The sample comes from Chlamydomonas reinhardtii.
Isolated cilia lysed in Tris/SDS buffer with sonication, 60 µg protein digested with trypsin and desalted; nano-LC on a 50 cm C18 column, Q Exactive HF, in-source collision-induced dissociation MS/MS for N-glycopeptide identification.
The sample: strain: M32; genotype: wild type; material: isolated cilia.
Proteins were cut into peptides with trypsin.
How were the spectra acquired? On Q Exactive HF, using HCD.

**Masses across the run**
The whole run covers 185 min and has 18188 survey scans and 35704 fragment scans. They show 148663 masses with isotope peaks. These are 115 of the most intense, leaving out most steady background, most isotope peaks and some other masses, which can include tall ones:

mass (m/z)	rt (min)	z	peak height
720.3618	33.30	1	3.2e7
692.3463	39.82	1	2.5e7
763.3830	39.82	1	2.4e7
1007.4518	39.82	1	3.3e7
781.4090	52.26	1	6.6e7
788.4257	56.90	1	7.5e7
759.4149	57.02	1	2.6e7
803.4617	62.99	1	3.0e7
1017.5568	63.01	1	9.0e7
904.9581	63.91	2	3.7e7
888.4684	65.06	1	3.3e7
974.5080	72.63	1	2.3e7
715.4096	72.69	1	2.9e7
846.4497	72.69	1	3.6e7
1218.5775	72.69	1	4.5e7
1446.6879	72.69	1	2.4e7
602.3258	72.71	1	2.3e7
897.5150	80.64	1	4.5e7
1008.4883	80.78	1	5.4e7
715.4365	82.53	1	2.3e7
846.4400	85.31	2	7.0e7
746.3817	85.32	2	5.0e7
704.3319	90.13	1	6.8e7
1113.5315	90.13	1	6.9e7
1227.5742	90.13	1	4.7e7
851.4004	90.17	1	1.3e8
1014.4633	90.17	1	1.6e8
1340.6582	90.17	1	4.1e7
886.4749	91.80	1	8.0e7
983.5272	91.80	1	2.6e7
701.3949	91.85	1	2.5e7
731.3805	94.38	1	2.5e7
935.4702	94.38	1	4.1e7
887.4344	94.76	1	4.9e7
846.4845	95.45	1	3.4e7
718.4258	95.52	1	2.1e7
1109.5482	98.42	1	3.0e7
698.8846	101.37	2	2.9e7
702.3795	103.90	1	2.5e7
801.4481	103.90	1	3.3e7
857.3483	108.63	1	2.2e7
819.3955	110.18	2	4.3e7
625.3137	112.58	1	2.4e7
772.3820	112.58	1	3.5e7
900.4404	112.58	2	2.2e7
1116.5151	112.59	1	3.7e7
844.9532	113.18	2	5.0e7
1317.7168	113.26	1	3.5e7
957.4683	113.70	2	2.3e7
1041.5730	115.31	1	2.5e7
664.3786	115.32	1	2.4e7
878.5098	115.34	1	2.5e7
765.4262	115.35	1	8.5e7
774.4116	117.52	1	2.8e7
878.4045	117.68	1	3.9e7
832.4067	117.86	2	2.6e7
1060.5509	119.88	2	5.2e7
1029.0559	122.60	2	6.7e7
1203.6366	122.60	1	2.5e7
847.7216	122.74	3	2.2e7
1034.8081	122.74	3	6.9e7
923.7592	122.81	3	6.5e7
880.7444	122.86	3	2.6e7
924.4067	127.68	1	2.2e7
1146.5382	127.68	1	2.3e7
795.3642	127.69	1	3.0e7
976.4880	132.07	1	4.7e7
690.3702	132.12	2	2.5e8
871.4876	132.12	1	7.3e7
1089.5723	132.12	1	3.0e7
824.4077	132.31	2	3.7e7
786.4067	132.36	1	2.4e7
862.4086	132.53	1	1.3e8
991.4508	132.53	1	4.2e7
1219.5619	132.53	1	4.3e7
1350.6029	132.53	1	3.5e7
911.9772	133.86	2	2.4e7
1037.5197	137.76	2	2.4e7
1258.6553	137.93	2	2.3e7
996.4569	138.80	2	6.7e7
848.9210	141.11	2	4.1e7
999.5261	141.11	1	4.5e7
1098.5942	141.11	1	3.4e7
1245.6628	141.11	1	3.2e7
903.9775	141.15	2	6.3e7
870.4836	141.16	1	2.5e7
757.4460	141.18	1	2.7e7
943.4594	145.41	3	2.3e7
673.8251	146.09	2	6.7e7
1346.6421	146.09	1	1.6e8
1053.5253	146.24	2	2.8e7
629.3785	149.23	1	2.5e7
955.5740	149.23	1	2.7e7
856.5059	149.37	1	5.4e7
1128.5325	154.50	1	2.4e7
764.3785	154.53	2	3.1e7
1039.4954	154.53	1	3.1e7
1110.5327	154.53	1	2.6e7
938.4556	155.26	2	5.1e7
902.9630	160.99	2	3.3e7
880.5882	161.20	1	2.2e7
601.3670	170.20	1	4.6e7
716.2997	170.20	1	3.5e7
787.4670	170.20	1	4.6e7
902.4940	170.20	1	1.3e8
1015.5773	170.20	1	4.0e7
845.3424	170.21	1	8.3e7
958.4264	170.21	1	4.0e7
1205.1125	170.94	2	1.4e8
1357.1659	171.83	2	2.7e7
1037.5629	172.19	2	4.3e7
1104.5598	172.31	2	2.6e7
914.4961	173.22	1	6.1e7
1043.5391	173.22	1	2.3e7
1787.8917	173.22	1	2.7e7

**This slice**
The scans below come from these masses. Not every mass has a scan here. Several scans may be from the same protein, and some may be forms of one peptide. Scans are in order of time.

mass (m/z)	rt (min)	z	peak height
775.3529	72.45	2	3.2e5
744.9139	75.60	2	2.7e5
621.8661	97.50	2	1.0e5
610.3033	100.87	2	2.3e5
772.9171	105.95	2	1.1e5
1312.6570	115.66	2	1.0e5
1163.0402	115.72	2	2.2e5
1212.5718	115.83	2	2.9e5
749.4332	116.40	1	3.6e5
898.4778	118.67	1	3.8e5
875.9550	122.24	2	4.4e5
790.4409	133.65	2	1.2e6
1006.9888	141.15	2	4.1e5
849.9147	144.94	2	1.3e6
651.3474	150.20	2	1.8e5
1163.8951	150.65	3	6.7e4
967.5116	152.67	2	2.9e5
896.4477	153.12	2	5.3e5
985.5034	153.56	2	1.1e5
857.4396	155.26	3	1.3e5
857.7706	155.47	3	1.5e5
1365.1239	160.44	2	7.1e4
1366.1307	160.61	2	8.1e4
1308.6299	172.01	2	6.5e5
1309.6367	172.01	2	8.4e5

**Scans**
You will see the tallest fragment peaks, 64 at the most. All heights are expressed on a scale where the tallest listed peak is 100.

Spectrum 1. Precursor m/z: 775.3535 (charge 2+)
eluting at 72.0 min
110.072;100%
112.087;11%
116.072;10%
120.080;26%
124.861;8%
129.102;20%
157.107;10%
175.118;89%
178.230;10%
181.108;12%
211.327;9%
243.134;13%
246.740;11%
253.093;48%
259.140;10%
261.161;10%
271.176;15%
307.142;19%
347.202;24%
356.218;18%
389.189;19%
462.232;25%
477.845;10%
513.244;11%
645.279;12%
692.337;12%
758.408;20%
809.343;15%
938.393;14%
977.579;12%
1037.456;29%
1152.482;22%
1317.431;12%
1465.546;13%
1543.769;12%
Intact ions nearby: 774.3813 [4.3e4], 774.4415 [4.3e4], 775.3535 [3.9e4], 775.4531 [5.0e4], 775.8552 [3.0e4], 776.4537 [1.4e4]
Potential peptides: {"FLHDVEMTDDATR": "99%"}
Protein: Dynein axonemal heavy chain 7 (CHLRE_05g244250v5, A0A2K3DSC5)
Interpreted peaks: 110.072 -> immonium H, 112.087 -> immonium R-NH3, 120.080 -> immonium F, 157.107 -> y1-H2O, 175.118 -> y1, 253.093 -> internal HD, 259.140 -> y2-NH3, 261.161 -> b2, 347.202 -> y3, 462.232 -> y4, 513.244 -> b4, 645.279 -> y11(2+), 809.343 -> y7, 938.393 -> y8, 1037.456 -> y9, 1152.482 -> y10

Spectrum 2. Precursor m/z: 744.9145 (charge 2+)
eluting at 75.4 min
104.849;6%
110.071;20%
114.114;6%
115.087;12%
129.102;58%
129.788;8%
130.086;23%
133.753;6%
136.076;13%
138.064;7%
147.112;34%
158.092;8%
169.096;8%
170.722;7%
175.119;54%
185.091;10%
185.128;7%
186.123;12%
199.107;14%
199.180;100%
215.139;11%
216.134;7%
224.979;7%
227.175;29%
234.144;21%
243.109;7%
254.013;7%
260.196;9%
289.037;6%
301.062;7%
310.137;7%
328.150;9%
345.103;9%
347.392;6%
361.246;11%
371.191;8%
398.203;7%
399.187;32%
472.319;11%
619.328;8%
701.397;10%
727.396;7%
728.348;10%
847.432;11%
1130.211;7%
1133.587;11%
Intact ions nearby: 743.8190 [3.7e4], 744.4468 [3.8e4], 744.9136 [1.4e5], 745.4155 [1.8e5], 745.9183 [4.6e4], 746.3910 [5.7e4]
Potential peptides: {"LIETGKEVEETLK": "99%"}
Protein: Dynein axonemal heavy chain 7 (CHLRE_05g244250v5, A0A2K3DSC5)
Interpreted peaks: 129.102 -> y1-H2O, 130.086 -> y1-NH3, 147.112 -> y1, 199.180 -> a2, 227.175 -> b2, 260.196 -> y2, 361.246 -> y3, 619.328 -> y5, 847.432 -> y7

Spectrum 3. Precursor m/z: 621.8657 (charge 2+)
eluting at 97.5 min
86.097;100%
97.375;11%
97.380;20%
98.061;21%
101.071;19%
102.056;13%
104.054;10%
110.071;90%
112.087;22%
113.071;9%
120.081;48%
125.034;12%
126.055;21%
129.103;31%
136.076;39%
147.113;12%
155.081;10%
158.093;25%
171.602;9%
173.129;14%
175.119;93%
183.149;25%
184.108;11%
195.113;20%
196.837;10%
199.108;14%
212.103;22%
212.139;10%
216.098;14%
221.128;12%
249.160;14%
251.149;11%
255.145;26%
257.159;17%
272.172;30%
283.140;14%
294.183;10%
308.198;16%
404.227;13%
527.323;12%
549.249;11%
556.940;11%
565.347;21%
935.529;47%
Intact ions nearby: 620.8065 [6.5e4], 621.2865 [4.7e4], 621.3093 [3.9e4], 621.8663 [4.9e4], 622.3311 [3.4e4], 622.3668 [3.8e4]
Potential peptides: {"PPLPTATPPVPR": "70%"}
Protein: Dynein axonemal heavy chain 7 (CHLRE_05g244250v5, A0A2K3DSC5), if the peptide is right
Interpreted peaks: 86.097 -> immonium L/I, 112.087 -> immonium R-NH3, 158.093 -> y1-NH3, 175.119 -> y1, 195.113 -> b2, 255.145 -> y2-NH3, 272.172 -> y2, 294.183 -> internal PPV, 308.198 -> b3, 565.347 -> y5, 935.529 -> y9

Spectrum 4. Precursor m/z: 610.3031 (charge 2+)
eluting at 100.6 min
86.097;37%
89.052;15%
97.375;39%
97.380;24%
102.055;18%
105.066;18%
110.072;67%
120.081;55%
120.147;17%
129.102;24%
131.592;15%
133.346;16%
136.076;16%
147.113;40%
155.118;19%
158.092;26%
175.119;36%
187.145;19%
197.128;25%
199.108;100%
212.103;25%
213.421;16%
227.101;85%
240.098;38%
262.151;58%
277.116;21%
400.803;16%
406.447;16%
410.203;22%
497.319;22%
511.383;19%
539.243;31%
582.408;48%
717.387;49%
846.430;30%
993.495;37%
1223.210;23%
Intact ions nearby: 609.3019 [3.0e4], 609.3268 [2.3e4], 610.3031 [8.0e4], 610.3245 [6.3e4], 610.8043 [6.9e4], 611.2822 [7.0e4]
Potential peptides: {"PEFEGVVAESR": "99%"}
Protein: Dynein axonemal heavy chain 7 (CHLRE_05g244250v5, A0A2K3DSC5)
Interpreted peaks: 102.055 -> immonium E, 120.081 -> immonium F, 158.092 -> y1-NH3, 175.119 -> y1, 199.108 -> a2, 227.101 -> b2, 262.151 -> y2, 277.116 -> internal EF, 717.387 -> y7, 846.430 -> y8, 993.495 -> y9

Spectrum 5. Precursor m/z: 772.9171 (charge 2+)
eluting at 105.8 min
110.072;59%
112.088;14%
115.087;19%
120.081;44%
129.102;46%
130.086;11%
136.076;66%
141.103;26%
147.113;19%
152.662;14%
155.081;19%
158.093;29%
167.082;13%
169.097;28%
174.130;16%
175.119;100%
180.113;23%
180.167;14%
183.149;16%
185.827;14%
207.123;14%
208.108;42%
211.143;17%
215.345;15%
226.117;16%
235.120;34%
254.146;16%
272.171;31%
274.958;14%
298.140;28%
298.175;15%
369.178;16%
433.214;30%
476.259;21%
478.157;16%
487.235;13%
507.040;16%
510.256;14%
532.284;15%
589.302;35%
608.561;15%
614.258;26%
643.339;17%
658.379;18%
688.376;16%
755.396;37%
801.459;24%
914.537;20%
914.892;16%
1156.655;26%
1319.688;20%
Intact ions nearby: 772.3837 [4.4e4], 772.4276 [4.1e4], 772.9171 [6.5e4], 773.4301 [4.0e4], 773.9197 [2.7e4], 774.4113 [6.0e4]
Potential peptides: {"QPYGNALLVGVGGSGR": "99%"}
Protein: Dynein axonemal heavy chain 7 (CHLRE_05g244250v5, A0A2K3DSC5)
Interpreted peaks: 112.088 -> immonium R-NH3, 136.076 -> immonium Y, 158.093 -> y1-NH3, 175.119 -> y1, 208.108 -> b2-H2O, 226.117 -> b2, 433.214 -> y5, 532.284 -> y6, 589.302 -> y7, 614.258 -> b6-NH3, 688.376 -> y8, 801.459 -> y9, 914.537 -> y10, 1156.655 -> y13, 1319.688 -> y14

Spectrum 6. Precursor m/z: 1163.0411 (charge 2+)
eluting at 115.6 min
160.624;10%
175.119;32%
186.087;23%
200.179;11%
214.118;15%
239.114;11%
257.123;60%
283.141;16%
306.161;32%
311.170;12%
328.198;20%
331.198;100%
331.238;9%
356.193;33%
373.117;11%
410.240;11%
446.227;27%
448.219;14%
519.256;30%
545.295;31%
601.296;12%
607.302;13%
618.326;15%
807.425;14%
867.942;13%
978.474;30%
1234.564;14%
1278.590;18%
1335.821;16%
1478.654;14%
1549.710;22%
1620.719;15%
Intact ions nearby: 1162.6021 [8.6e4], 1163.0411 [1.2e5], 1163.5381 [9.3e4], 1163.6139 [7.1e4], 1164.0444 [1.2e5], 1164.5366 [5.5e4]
Potential peptides: {"VNQPEHAAAEGQDWFAQDVGR": "90%"}
Protein: Dynein axonemal heavy chain 7 (CHLRE_05g244250v5, A0A2K3DSC5)
Interpreted peaks: 175.119 -> y1, 214.118 -> b2, 978.474 -> y8, 1278.590 -> y11, 1478.654 -> y13, 1549.710 -> y14, 1620.719 -> y15

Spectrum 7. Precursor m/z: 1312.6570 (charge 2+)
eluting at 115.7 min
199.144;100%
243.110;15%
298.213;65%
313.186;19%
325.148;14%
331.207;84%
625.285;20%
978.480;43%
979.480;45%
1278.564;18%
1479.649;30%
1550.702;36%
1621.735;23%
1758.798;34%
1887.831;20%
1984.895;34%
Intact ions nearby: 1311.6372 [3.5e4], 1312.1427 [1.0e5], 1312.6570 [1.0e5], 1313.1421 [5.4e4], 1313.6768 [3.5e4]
Potential peptides: {"VVVVNQPEHAAAEGQ[Deamidated]DWFAQDVGR via the M+1 peak": "90%"}
Protein: Dynein axonemal heavy chain 7 (CHLRE_05g244250v5, A0A2K3DSC5)
Interpreted peaks: 199.144 -> b2, 243.110 -> internal NQ, 298.213 -> b3, 313.186 -> internal VVN, 331.207 -> y3, 978.480 -> y8, 979.480 -> y8 M+1, 1479.649 -> y13, 1550.702 -> y14, 1621.735 -> y15, 1758.798 -> y16, 1887.831 -> y17, 1984.895 -> y18

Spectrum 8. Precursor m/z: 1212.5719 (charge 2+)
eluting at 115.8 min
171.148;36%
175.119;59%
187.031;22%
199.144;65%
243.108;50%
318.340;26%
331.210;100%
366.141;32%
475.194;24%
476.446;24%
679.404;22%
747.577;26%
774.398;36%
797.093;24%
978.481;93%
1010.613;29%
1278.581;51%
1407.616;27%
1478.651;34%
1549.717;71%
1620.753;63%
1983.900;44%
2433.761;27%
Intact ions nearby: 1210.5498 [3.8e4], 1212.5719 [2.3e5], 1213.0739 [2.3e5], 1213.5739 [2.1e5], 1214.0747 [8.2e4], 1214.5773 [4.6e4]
Relative to scan 6, this peptide measures about 99.06 Da heavier. The peaks in common include scan 6's y1, y8, y11, y13, y14 and y15.
Potential peptides: {"VVNQPEHAAAEGQDWFAQDVGR": "90%"}
Protein: Dynein axonemal heavy chain 7 (CHLRE_05g244250v5, A0A2K3DSC5)
Interpreted peaks: 171.148 -> a2, 175.119 -> y1, 199.144 -> b2, 243.108 -> internal NQ, 331.210 -> y3, 774.398 -> y7-H2O, 978.481 -> y8, 1278.581 -> y11, 1407.616 -> y12, 1478.651 -> y13, 1549.717 -> y14, 1620.753 -> y15, 1983.900 -> y18

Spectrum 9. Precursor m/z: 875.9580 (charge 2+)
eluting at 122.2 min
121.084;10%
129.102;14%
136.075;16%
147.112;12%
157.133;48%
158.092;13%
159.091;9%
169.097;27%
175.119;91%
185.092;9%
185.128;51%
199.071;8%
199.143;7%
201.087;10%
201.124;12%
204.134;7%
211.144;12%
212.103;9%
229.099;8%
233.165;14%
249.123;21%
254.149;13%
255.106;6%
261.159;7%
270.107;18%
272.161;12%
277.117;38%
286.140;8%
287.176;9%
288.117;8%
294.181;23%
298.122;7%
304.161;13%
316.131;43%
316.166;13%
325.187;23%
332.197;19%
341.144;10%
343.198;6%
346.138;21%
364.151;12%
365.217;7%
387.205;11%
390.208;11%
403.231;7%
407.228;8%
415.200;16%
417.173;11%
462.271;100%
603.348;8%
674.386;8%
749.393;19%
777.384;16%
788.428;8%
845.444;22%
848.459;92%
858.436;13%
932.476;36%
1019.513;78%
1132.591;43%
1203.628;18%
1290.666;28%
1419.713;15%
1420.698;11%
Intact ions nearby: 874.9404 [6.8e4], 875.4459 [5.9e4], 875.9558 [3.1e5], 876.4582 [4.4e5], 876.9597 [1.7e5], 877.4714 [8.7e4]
Potential peptides: {"ALFESALSSGNASLVER": "99%"}
Protein: Dynein axonemal heavy chain 7 (CHLRE_05g244250v5, A0A2K3DSC5)
Interpreted peaks: 157.133 -> a2, 158.092 -> y1-NH3, 175.119 -> y1, 185.128 -> b2, 254.149 -> internal SAL-H2O, 270.107 -> internal ESA-H2O, 272.161 -> internal SAL, 288.117 -> internal ESA, 304.161 -> y2, 332.197 -> b3, 346.138 -> internal SSGN, 364.151 -> internal FES, 403.231 -> y3, 603.348 -> y5, 674.386 -> y6, 788.428 -> y7, 845.444 -> y8, 932.476 -> y9, 1019.513 -> y10, 1132.591 -> y11, 1203.628 -> y12, 1290.666 -> y13, 1419.713 -> y14

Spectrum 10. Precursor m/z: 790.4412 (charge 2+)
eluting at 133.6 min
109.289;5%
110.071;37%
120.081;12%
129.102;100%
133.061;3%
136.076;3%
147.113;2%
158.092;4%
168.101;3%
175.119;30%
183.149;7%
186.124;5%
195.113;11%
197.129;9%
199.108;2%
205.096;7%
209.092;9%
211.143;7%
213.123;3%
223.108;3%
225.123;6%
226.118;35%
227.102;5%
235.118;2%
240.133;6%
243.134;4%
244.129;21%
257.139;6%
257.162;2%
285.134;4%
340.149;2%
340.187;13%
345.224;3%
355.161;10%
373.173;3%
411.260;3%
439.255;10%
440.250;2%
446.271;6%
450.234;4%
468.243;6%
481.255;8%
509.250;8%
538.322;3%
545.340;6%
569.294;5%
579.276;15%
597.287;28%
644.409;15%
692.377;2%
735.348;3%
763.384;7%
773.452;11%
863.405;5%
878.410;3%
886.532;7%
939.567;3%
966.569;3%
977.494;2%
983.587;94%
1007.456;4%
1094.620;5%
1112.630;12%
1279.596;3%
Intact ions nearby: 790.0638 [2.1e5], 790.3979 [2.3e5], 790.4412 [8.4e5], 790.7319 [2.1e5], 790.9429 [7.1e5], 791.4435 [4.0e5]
Potential peptides: {"[Gln->pyro-Glu]-QLDKEPLEVVTAVR": "99%"}
Protein: Dynein axonemal heavy chain 7 (CHLRE_05g244250v5, A0A2K3DSC5)
Interpreted peaks: 158.092 -> y1-NH3, 175.119 -> y1, 183.149 -> internal PL-CO, 197.129 -> a2, 199.108 -> internal EP-CO, 209.092 -> internal EP-H2O, 211.143 -> internal PL, 225.123 -> b2, 227.102 -> internal EP, 243.134 -> internal LE, 244.129 -> internal DK, 257.162 -> y2-NH3, 340.149 -> b3, 340.187 -> internal EPL, 345.224 -> y3, 355.161 -> internal DKE-H2O, 373.173 -> internal DKE, 439.255 -> internal PLEV, 440.250 -> a4, 446.271 -> y4, 450.234 -> b4-H2O, 468.243 -> b4, 538.322 -> internal PLEVV, 545.340 -> y5, 569.294 -> a5, 579.276 -> b5-H2O, 597.287 -> b5, 644.409 -> y6, 773.452 -> y7, 886.532 -> y8, 966.569 -> y9-NH3, 983.587 -> y9, 1094.620 -> y10-H2O, 1112.630 -> y10

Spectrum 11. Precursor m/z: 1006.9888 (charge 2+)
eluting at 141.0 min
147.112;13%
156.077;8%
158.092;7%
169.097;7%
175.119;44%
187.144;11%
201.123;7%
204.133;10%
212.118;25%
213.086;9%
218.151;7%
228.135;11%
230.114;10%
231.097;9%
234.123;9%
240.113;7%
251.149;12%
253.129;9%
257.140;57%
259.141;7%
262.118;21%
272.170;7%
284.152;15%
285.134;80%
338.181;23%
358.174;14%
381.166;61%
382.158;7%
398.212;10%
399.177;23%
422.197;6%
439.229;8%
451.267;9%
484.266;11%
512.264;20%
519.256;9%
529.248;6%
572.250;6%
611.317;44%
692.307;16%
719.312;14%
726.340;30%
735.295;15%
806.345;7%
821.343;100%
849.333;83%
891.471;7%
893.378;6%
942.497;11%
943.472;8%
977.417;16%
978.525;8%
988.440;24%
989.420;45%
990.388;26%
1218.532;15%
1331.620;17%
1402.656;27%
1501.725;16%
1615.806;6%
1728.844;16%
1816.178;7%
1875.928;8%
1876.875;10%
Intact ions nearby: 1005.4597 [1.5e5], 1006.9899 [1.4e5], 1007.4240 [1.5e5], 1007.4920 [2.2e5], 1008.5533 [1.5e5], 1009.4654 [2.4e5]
Potential peptides: {"HFNLVAITEFDDATYTR": "99%"}
Protein: Dynein axonemal heavy chain 7 (CHLRE_05g244250v5, A0A2K3DSC5)
Interpreted peaks: 158.092 -> y1-NH3, 175.119 -> y1, 213.086 -> internal TE-H2O, 228.135 -> internal NL, 231.097 -> internal TE, 234.123 -> internal FN-CO, 257.140 -> a2, 259.141 -> y2-NH3, 262.118 -> internal FN, 285.134 -> b2, 381.166 -> b3-H2O, 382.158 -> b3-NH3, 399.177 -> b3, 422.197 -> y3-NH3, 439.229 -> y3, 484.266 -> a4, 512.264 -> b4, 611.317 -> y5, 726.340 -> y6, 988.440 -> y8, 1218.532 -> y10, 1331.620 -> y11, 1402.656 -> b12, 1501.725 -> y13, 1728.844 -> y15, 1875.928 -> y16

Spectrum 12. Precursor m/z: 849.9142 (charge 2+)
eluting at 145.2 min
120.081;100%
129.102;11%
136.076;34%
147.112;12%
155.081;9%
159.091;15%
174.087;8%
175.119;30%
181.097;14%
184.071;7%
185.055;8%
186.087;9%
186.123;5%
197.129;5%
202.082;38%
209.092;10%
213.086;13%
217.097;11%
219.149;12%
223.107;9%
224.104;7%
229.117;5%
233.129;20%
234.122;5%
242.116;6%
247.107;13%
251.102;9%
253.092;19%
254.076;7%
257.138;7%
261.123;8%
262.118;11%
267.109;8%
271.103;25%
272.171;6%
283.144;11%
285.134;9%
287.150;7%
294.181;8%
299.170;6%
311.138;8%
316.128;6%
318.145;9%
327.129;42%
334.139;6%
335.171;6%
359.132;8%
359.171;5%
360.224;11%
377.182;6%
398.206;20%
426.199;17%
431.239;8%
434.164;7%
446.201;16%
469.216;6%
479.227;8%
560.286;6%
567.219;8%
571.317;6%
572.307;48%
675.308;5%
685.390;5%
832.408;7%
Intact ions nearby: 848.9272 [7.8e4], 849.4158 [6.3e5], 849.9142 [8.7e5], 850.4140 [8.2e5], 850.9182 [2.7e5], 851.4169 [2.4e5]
Potential peptides: {"[Gln->pyro-Glu]-QPFNNIDVLDEHFK": "90%"}
Protein: Dynein axonemal heavy chain 7 (CHLRE_05g244250v5, A0A2K3DSC5)
Interpreted peaks: 120.081 -> immonium F, 129.102 -> y1-H2O, 147.112 -> y1, 181.097 -> a2, 209.092 -> b2, 294.181 -> y2, 359.171 -> internal PFN, 431.239 -> y3, 560.286 -> y4, 567.219 -> b5-NH3, 675.308 -> y5

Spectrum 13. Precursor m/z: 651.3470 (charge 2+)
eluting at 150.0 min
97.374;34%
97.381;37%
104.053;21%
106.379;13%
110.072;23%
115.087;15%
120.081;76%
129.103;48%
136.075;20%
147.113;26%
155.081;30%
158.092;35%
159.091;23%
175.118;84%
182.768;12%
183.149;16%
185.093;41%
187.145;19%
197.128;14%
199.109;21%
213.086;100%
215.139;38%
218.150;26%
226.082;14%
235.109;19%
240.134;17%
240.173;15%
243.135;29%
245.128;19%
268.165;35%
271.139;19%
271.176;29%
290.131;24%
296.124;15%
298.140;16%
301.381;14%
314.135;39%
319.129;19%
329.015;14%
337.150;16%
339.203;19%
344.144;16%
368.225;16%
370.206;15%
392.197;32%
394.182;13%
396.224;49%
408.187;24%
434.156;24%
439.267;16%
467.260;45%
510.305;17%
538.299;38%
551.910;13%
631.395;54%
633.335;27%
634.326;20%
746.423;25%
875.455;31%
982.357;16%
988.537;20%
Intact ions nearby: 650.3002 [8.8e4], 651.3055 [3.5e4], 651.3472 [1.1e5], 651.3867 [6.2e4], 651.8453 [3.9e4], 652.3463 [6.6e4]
Potential peptides: {"PDTLEDVLMLR": "99%"}
Protein: Dynein axonemal heavy chain 7 (CHLRE_05g244250v5, A0A2K3DSC5)
Interpreted peaks: 104.053 -> immonium M, 158.092 -> y1-NH3, 175.118 -> y1, 185.093 -> a2, 213.086 -> b2, 271.176 -> y2-NH3, 296.124 -> b3-H2O, 314.135 -> b3, 344.144 -> internal EDV, 631.395 -> y5, 746.423 -> y6, 875.455 -> y7, 988.537 -> y8

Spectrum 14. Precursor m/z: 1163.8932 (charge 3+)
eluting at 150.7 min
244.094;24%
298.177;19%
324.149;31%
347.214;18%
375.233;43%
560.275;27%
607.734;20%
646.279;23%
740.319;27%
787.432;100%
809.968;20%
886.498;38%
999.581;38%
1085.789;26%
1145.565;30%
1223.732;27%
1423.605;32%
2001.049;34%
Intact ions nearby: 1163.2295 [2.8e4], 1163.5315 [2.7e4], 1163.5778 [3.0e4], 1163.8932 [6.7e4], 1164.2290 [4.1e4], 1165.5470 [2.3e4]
Potential peptides: {"HWM[Oxidation]DSGSGESAAAAIPESANFNEIIVPTVDTVR via the M+2 peak": "55%"}
Protein: Dynein axonemal heavy chain 7 (CHLRE_05g244250v5, A0A2K3DSC5), if the peptide is right
Interpreted peaks: 244.094 -> internal NE, 298.177 -> internal VPT, 324.149 -> b2, 375.233 -> y3, 607.734 -> b12-H2O(2+), 646.279 -> internal PESANF, 787.432 -> y7, 886.498 -> y8, 999.581 -> y9, 2001.049 -> y18

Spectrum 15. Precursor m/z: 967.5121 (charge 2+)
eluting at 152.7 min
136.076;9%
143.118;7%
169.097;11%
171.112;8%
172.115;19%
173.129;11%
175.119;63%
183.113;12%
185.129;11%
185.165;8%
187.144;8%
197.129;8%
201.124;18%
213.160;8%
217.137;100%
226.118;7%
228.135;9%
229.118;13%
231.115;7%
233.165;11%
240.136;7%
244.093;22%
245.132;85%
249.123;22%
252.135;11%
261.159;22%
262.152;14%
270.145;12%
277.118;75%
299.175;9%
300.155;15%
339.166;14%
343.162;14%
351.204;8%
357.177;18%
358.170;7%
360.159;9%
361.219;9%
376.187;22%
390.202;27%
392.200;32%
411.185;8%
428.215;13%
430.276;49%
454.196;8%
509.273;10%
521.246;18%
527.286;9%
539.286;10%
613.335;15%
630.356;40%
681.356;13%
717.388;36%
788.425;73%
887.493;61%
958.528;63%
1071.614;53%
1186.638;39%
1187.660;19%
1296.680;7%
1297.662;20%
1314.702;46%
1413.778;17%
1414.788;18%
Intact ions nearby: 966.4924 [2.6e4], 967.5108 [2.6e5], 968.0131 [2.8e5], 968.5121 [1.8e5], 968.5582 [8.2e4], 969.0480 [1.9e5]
Potential peptides: {"MLFEVQDLAVASPATVSR": "50%", "MIFEVQDLAVASPATVSR": "50%"}
Protein: Dynein axonemal heavy chain 7 (CHLRE_05g244250v5, A0A2K3DSC5)
Interpreted peaks (best match): 143.118 -> internal AV-CO, 169.097 -> internal PA, 171.112 -> internal AV, 173.129 -> internal TV-CO, 175.119 -> y1, 183.113 -> internal TV-H2O, 185.129 -> internal LA, 201.124 -> internal TV, 217.137 -> a2, 228.135 -> internal VQ, 229.118 -> internal EV, 233.165 -> internal LF-CO, 244.093 -> internal QD, 245.132 -> b2, 249.123 -> internal FE-CO, 252.135 -> internal PAT-H2O, 261.159 -> internal LF, 262.152 -> y2, 270.145 -> internal PAT, 277.118 -> internal FE, 300.155 -> internal DLA, 339.166 -> internal EVQ-H2O, 343.162 -> internal VQD, 357.177 -> internal EVQ, 361.219 -> y3, 376.187 -> internal FEV, 390.202 -> internal LFE, 392.200 -> b3, 428.215 -> internal QDLA, 521.246 -> b4, 613.335 -> y6-NH3, 630.356 -> y6, 717.388 -> y7, 788.425 -> y8, 887.493 -> y9, 958.528 -> y10, 1071.614 -> y11, 1186.638 -> y12, 1296.680 -> y13-H2O, 1297.662 -> y13-NH3, 1314.702 -> y13, 1413.778 -> y14, 1414.788 -> y14 M+1

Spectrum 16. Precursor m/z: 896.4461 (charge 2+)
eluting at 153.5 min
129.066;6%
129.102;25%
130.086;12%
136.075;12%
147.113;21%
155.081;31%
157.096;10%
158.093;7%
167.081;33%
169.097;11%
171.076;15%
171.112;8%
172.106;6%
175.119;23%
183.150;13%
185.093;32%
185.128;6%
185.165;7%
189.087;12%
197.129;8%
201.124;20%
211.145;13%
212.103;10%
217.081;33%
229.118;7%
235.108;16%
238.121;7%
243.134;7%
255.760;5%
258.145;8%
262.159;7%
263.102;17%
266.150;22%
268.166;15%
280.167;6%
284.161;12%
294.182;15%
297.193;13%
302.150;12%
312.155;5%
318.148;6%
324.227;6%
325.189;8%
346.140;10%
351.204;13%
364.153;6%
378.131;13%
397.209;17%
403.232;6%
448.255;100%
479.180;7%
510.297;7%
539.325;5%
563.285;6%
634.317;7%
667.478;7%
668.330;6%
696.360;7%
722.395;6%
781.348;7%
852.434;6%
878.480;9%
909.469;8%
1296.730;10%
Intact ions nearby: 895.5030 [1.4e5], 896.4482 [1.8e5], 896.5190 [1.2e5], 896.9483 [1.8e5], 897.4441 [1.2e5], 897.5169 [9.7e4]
Potential peptides: {"TDFDLGPGLEIADPGFK": "99%"}
Protein: Dynein axonemal heavy chain 7 (CHLRE_05g244250v5, A0A2K3DSC5)
Interpreted peaks: 129.102 -> y1-H2O, 130.086 -> y1-NH3, 147.113 -> y1, 189.087 -> a2, 212.103 -> internal GPG, 217.081 -> b2, 268.166 -> internal LGP, 294.182 -> y2, 302.150 -> internal PGF, 325.189 -> internal LGPG, 346.140 -> b3-H2O, 351.204 -> y3, 364.153 -> b3, 378.131 -> internal DFD, 397.209 -> internal PGLE, 448.255 -> y4, 479.180 -> b4, 510.297 -> internal PGLEI, 563.285 -> y5, 634.317 -> y6

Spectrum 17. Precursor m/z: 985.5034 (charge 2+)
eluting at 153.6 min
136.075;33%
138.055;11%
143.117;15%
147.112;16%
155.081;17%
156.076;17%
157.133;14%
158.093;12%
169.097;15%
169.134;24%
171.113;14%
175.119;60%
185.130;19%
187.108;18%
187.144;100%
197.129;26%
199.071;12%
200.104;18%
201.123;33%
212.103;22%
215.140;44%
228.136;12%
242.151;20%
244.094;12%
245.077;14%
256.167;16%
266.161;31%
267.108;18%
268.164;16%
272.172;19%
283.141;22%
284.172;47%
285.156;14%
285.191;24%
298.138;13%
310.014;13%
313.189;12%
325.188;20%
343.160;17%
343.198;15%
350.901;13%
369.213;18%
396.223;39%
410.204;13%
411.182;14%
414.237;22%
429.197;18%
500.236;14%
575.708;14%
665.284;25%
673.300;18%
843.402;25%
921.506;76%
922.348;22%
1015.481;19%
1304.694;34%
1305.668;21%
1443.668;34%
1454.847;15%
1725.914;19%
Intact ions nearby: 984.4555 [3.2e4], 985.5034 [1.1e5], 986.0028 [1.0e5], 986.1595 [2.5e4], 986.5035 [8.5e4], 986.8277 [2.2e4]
Potential peptides: {"TLAGALADLETAGLMEEHK": "99%"}
Protein: Dynein axonemal heavy chain 7 (CHLRE_05g244250v5, A0A2K3DSC5)
Interpreted peaks: 147.112 -> y1, 187.144 -> a2, 197.129 -> b2-H2O, 200.104 -> internal AGA, 215.140 -> b2, 242.151 -> internal LAG, 256.167 -> internal ALA, 266.161 -> y2-H2O, 268.164 -> b3-H2O, 284.172 -> y2, 313.189 -> internal LAGA, 325.188 -> b4-H2O, 343.198 -> b4, 396.223 -> b5-H2O, 414.237 -> b5, 429.197 -> internal ADLE, 673.300 -> y5, 843.402 -> y7, 1015.481 -> y9, 1443.668 -> y13

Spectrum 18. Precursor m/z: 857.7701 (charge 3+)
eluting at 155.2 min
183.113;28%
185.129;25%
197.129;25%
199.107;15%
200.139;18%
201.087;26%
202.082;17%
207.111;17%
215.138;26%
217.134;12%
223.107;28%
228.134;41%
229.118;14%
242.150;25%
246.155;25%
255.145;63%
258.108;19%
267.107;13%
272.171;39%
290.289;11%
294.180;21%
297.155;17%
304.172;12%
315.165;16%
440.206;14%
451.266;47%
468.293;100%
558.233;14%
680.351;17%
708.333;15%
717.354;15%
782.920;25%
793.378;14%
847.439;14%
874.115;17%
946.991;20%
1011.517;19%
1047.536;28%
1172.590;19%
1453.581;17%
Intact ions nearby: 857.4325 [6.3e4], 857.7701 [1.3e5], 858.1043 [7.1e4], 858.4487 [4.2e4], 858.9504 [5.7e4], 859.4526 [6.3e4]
Potential peptides: {"LNSYAELSELYGN[Deamidated]REEIFGLPR": "65%"}
Protein: Dynein axonemal heavy chain 7 (CHLRE_05g244250v5, A0A2K3DSC5), if the peptide is right
Interpreted peaks: 200.139 -> a2, 228.134 -> b2, 255.145 -> y2-NH3, 272.171 -> y2, 297.155 -> b3-H2O, 315.165 -> b3, 717.354 -> y12-H2O(2+), 782.920 -> y13(2+), 847.439 -> y14(2+), 1047.536 -> y18(2+), 1172.590 -> y20(2+)

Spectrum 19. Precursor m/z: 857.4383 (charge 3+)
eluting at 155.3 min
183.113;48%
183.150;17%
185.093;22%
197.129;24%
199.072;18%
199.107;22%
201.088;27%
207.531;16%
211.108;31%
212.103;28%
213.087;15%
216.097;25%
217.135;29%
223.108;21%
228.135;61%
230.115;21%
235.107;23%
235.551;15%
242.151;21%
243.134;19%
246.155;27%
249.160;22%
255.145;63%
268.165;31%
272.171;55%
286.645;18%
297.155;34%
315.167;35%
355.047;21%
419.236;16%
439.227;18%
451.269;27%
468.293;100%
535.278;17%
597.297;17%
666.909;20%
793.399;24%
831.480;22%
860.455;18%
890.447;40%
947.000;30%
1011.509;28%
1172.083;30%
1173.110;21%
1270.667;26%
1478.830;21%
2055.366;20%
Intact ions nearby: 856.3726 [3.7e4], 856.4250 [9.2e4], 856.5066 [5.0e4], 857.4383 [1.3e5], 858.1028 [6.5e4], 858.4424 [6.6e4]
Potential peptides: {"LNSYAELSELYGNREEIFGLPR": "90%"}
Protein: Dynein axonemal heavy chain 7 (CHLRE_05g244250v5, A0A2K3DSC5)
Interpreted peaks: 211.108 -> b2-NH3, 228.135 -> b2, 255.145 -> y2-NH3, 268.165 -> internal GLP, 272.171 -> y2, 297.155 -> b3-H2O, 315.167 -> b3, 831.480 -> y7, 890.447 -> y15(2+), 947.000 -> y16(2+), 1011.509 -> y17(2+), 1172.083 -> y20(2+), 1270.667 -> y11-NH3

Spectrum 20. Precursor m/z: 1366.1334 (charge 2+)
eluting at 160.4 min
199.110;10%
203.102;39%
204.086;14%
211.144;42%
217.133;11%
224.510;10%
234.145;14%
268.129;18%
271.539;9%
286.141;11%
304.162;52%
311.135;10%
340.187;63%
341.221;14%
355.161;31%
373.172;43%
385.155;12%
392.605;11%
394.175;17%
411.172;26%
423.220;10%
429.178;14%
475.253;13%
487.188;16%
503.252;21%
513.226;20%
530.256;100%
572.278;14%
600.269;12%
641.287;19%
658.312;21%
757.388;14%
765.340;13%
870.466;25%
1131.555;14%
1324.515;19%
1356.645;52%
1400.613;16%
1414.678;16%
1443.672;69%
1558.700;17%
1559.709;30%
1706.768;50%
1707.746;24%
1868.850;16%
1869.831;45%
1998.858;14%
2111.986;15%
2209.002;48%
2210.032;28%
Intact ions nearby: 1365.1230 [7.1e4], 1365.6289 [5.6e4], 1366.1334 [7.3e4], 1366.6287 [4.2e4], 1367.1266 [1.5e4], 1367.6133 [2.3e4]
Potential peptides: {"TTTSMPLEYFDSPEMELVQPEER via the M+2 peak": "90%"}
Protein: Dynein axonemal heavy chain 7 (CHLRE_05g244250v5, A0A2K3DSC5)
Interpreted peaks: 203.102 -> b2, 211.144 -> internal PL, 286.141 -> b3-H2O, 304.162 -> y2, 340.187 -> internal PLE, 355.161 -> internal QPE, 373.172 -> b4-H2O, 487.188 -> internal PEME, 503.252 -> internal PLEY, 513.226 -> y4-NH3, 530.256 -> y4, 600.269 -> internal PEMEL, 641.287 -> y5-NH3, 658.312 -> y5, 757.388 -> y6, 765.340 -> internal PLEYFD, 870.466 -> y7, 1356.645 -> y11, 1443.672 -> y12, 1558.700 -> y13, 1559.709 -> y13 M+1, 1868.850 -> y15

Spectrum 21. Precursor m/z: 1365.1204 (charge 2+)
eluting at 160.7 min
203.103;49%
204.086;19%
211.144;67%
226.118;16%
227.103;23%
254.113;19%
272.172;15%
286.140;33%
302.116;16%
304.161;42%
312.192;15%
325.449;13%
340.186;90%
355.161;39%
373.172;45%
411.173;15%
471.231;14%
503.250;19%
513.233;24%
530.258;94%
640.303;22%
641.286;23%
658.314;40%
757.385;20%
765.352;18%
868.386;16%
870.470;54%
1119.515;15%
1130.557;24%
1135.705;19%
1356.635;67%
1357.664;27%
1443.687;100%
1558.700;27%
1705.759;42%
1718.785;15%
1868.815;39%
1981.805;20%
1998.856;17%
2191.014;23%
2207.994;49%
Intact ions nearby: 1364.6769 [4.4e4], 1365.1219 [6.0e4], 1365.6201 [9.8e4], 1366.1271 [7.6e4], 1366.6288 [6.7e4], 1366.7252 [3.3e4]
Potential peptides: {"TTTSMPLEYFDSPEMELVQPEER": "99%"}
Protein: Dynein axonemal heavy chain 7 (CHLRE_05g244250v5, A0A2K3DSC5)
Interpreted peaks: 203.103 -> b2, 211.144 -> internal PL, 226.118 -> internal QP, 227.103 -> internal PE, 286.140 -> b3-H2O, 304.161 -> y2, 340.186 -> internal PLE, 355.161 -> internal QPE, 373.172 -> b4-H2O, 503.250 -> internal PLEY, 513.233 -> y4-NH3, 530.258 -> y4, 640.303 -> y5-H2O, 641.286 -> y5-NH3, 658.314 -> y5, 757.385 -> y6, 870.470 -> y7, 1130.557 -> y9, 1356.635 -> y11, 1443.687 -> y12, 1558.700 -> y13, 1705.759 -> y14, 1868.815 -> y15, 2191.014 -> y18-NH3, 2207.994 -> y18

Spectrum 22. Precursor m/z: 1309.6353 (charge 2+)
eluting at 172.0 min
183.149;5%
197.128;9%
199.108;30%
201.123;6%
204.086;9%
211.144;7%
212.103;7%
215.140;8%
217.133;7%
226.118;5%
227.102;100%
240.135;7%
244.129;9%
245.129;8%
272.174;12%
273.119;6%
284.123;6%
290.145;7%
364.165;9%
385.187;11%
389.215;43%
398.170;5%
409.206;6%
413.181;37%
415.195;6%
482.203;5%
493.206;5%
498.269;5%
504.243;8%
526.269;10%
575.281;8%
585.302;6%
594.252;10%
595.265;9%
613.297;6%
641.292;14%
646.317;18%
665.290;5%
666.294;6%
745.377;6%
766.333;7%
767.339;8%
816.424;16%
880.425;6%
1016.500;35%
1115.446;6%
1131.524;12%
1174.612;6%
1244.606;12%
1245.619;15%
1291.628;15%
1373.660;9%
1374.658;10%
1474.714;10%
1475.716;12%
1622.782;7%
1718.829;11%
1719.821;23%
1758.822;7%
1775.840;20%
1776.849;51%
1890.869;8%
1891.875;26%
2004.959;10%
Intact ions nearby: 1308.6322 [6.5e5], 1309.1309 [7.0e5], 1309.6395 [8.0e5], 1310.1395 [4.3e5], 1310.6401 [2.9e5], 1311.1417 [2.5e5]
Potential peptides: {"SLPEWLDGPFTEIDAEAVAADVDR via the M+2 peak": "99%"}
Protein: Dynein axonemal heavy chain 7 (CHLRE_05g244250v5, A0A2K3DSC5)
Interpreted peaks: 201.123 -> b2, 273.119 -> y2-NH3, 290.145 -> y2, 389.215 -> y3, 409.206 -> b4-H2O, 413.181 -> internal PEW, 415.195 -> internal WLD, 504.243 -> y4, 526.269 -> internal LPEW, 575.281 -> y5, 585.302 -> a5, 613.297 -> b5, 641.292 -> internal PEWLD, 646.317 -> y6, 745.377 -> y7, 816.424 -> y8, 880.425 -> b8-H2O, 1016.500 -> y10, 1131.524 -> y11, 1244.606 -> y12, 1245.619 -> y12 M+1, 1373.660 -> y13, 1374.658 -> y13 M+1, 1474.714 -> y14, 1475.716 -> y14 M+1, 1718.829 -> y16, 1719.821 -> y16 M+1, 1758.822 -> y17-NH3, 1775.840 -> y17, 1776.849 -> y17 M+1, 1890.869 -> y18, 1891.875 -> y18 M+1

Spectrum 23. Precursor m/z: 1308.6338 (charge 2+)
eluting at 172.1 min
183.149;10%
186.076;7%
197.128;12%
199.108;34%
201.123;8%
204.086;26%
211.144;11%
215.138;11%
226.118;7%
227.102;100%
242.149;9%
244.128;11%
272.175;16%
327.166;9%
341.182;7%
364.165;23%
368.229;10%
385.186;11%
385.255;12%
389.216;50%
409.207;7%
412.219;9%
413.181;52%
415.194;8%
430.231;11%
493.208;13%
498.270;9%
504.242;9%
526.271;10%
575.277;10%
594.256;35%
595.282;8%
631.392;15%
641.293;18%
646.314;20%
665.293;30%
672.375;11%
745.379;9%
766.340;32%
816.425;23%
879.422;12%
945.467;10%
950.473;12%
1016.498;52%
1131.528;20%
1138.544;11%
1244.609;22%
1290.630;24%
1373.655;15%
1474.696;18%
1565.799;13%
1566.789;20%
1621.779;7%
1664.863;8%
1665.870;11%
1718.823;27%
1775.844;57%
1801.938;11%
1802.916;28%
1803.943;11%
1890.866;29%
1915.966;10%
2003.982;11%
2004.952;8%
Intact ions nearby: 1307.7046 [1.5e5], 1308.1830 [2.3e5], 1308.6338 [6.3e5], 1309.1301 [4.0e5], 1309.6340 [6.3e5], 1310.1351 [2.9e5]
Potential peptides: {"SLPEWLDGPFTEIDAEAVAADVDR": "99%"}
Protein: Dynein axonemal heavy chain 7 (CHLRE_05g244250v5, A0A2K3DSC5)
Interpreted peaks: 201.123 -> b2, 242.149 -> internal AVA, 389.216 -> y3, 409.207 -> b4-H2O, 413.181 -> internal PEW, 415.194 -> internal WLD, 504.242 -> y4, 575.277 -> y5, 595.282 -> b5-H2O, 641.293 -> internal PEWLD, 646.314 -> y6, 745.379 -> y7, 816.425 -> y8, 879.422 -> y17-H2O(2+), 945.467 -> y9, 1016.498 -> y10, 1131.528 -> y11, 1244.609 -> y12, 1373.655 -> y13, 1474.696 -> y14, 1621.779 -> y15, 1718.823 -> y16, 1775.844 -> y17, 1890.866 -> y18, 2003.982 -> y19

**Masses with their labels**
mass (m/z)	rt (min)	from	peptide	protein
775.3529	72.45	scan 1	FLHDVEMTDDATR	Dynein axonemal heavy chain 7 (A0A2K3DSC5)
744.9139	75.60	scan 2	LIETGKEVEETLK	Dynein axonemal heavy chain 7 (A0A2K3DSC5)
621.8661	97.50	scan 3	PPLPTATPPVPR (uncertain)	Dynein axonemal heavy chain 7 (A0A2K3DSC5), if the peptide is right
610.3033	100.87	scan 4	PEFEGVVAESR	Dynein axonemal heavy chain 7 (A0A2K3DSC5)
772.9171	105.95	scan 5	QPYGNALLVGVGGSGR	Dynein axonemal heavy chain 7 (A0A2K3DSC5)
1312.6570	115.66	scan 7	VVVVNQPEHAAAEGQ[Deamidated]DWFAQDVGR via the M+1 peak	Dynein axonemal heavy chain 7 (A0A2K3DSC5)
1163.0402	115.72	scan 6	VNQPEHAAAEGQDWFAQDVGR	Dynein axonemal heavy chain 7 (A0A2K3DSC5)
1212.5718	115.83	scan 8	VVNQPEHAAAEGQDWFAQDVGR	Dynein axonemal heavy chain 7 (A0A2K3DSC5)
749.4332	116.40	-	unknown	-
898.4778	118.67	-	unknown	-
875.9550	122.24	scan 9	ALFESALSSGNASLVER	Dynein axonemal heavy chain 7 (A0A2K3DSC5)
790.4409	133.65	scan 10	[Gln->pyro-Glu]-QLDKEPLEVVTAVR	Dynein axonemal heavy chain 7 (A0A2K3DSC5)
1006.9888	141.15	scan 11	HFNLVAITEFDDATYTR	Dynein axonemal heavy chain 7 (A0A2K3DSC5)
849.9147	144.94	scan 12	[Gln->pyro-Glu]-QPFNNIDVLDEHFK	Dynein axonemal heavy chain 7 (A0A2K3DSC5)
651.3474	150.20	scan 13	PDTLEDVLMLR	Dynein axonemal heavy chain 7 (A0A2K3DSC5)
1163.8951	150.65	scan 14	HWM[Oxidation]DSGSGESAAAAIPESANFNEIIVPTVDTVR via the M+2 peak (uncertain)	Dynein axonemal heavy chain 7 (A0A2K3DSC5), if the peptide is right
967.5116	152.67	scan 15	MLFEVQDLAVASPATVSR (I or L uncertain)	Dynein axonemal heavy chain 7 (A0A2K3DSC5)
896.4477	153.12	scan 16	TDFDLGPGLEIADPGFK	Dynein axonemal heavy chain 7 (A0A2K3DSC5)
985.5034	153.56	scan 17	TLAGALADLETAGLMEEHK	Dynein axonemal heavy chain 7 (A0A2K3DSC5)
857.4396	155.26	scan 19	LNSYAELSELYGNREEIFGLPR	Dynein axonemal heavy chain 7 (A0A2K3DSC5)
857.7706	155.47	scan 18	LNSYAELSELYGN[Deamidated]REEIFGLPR (uncertain)	Dynein axonemal heavy chain 7 (A0A2K3DSC5), if the peptide is right
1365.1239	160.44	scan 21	TTTSMPLEYFDSPEMELVQPEER	Dynein axonemal heavy chain 7 (A0A2K3DSC5)
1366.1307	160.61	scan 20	TTTSMPLEYFDSPEMELVQPEER via the M+2 peak	Dynein axonemal heavy chain 7 (A0A2K3DSC5)
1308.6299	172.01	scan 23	SLPEWLDGPFTEIDAEAVAADVDR	Dynein axonemal heavy chain 7 (A0A2K3DSC5)
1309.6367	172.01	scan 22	SLPEWLDGPFTEIDAEAVAADVDR via the M+2 peak	Dynein axonemal heavy chain 7 (A0A2K3DSC5)

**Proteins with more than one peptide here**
- Scans 1, 2, 4, 5, 6, 7, 8, 9, 10, 11, 12, 13, 15, 16, 17, 19, 20, 21, 22 and 23: 18 peptides of Dynein axonemal heavy chain 7 (CHLRE_05g244250v5, A0A2K3DSC5). These scans cover residues 38-54, 212-234, 341-354, 438-461, 906-916, 1013-1034, 1063-1086, 1097-1110, 1800-1810, 1901-1919, 2009-2026, 2168-2184, 2392-2408, 2613-2628, 2793-2805 and 2894-2906 of its 4309 residues. Scans 3, 14 and 18 may belong here too.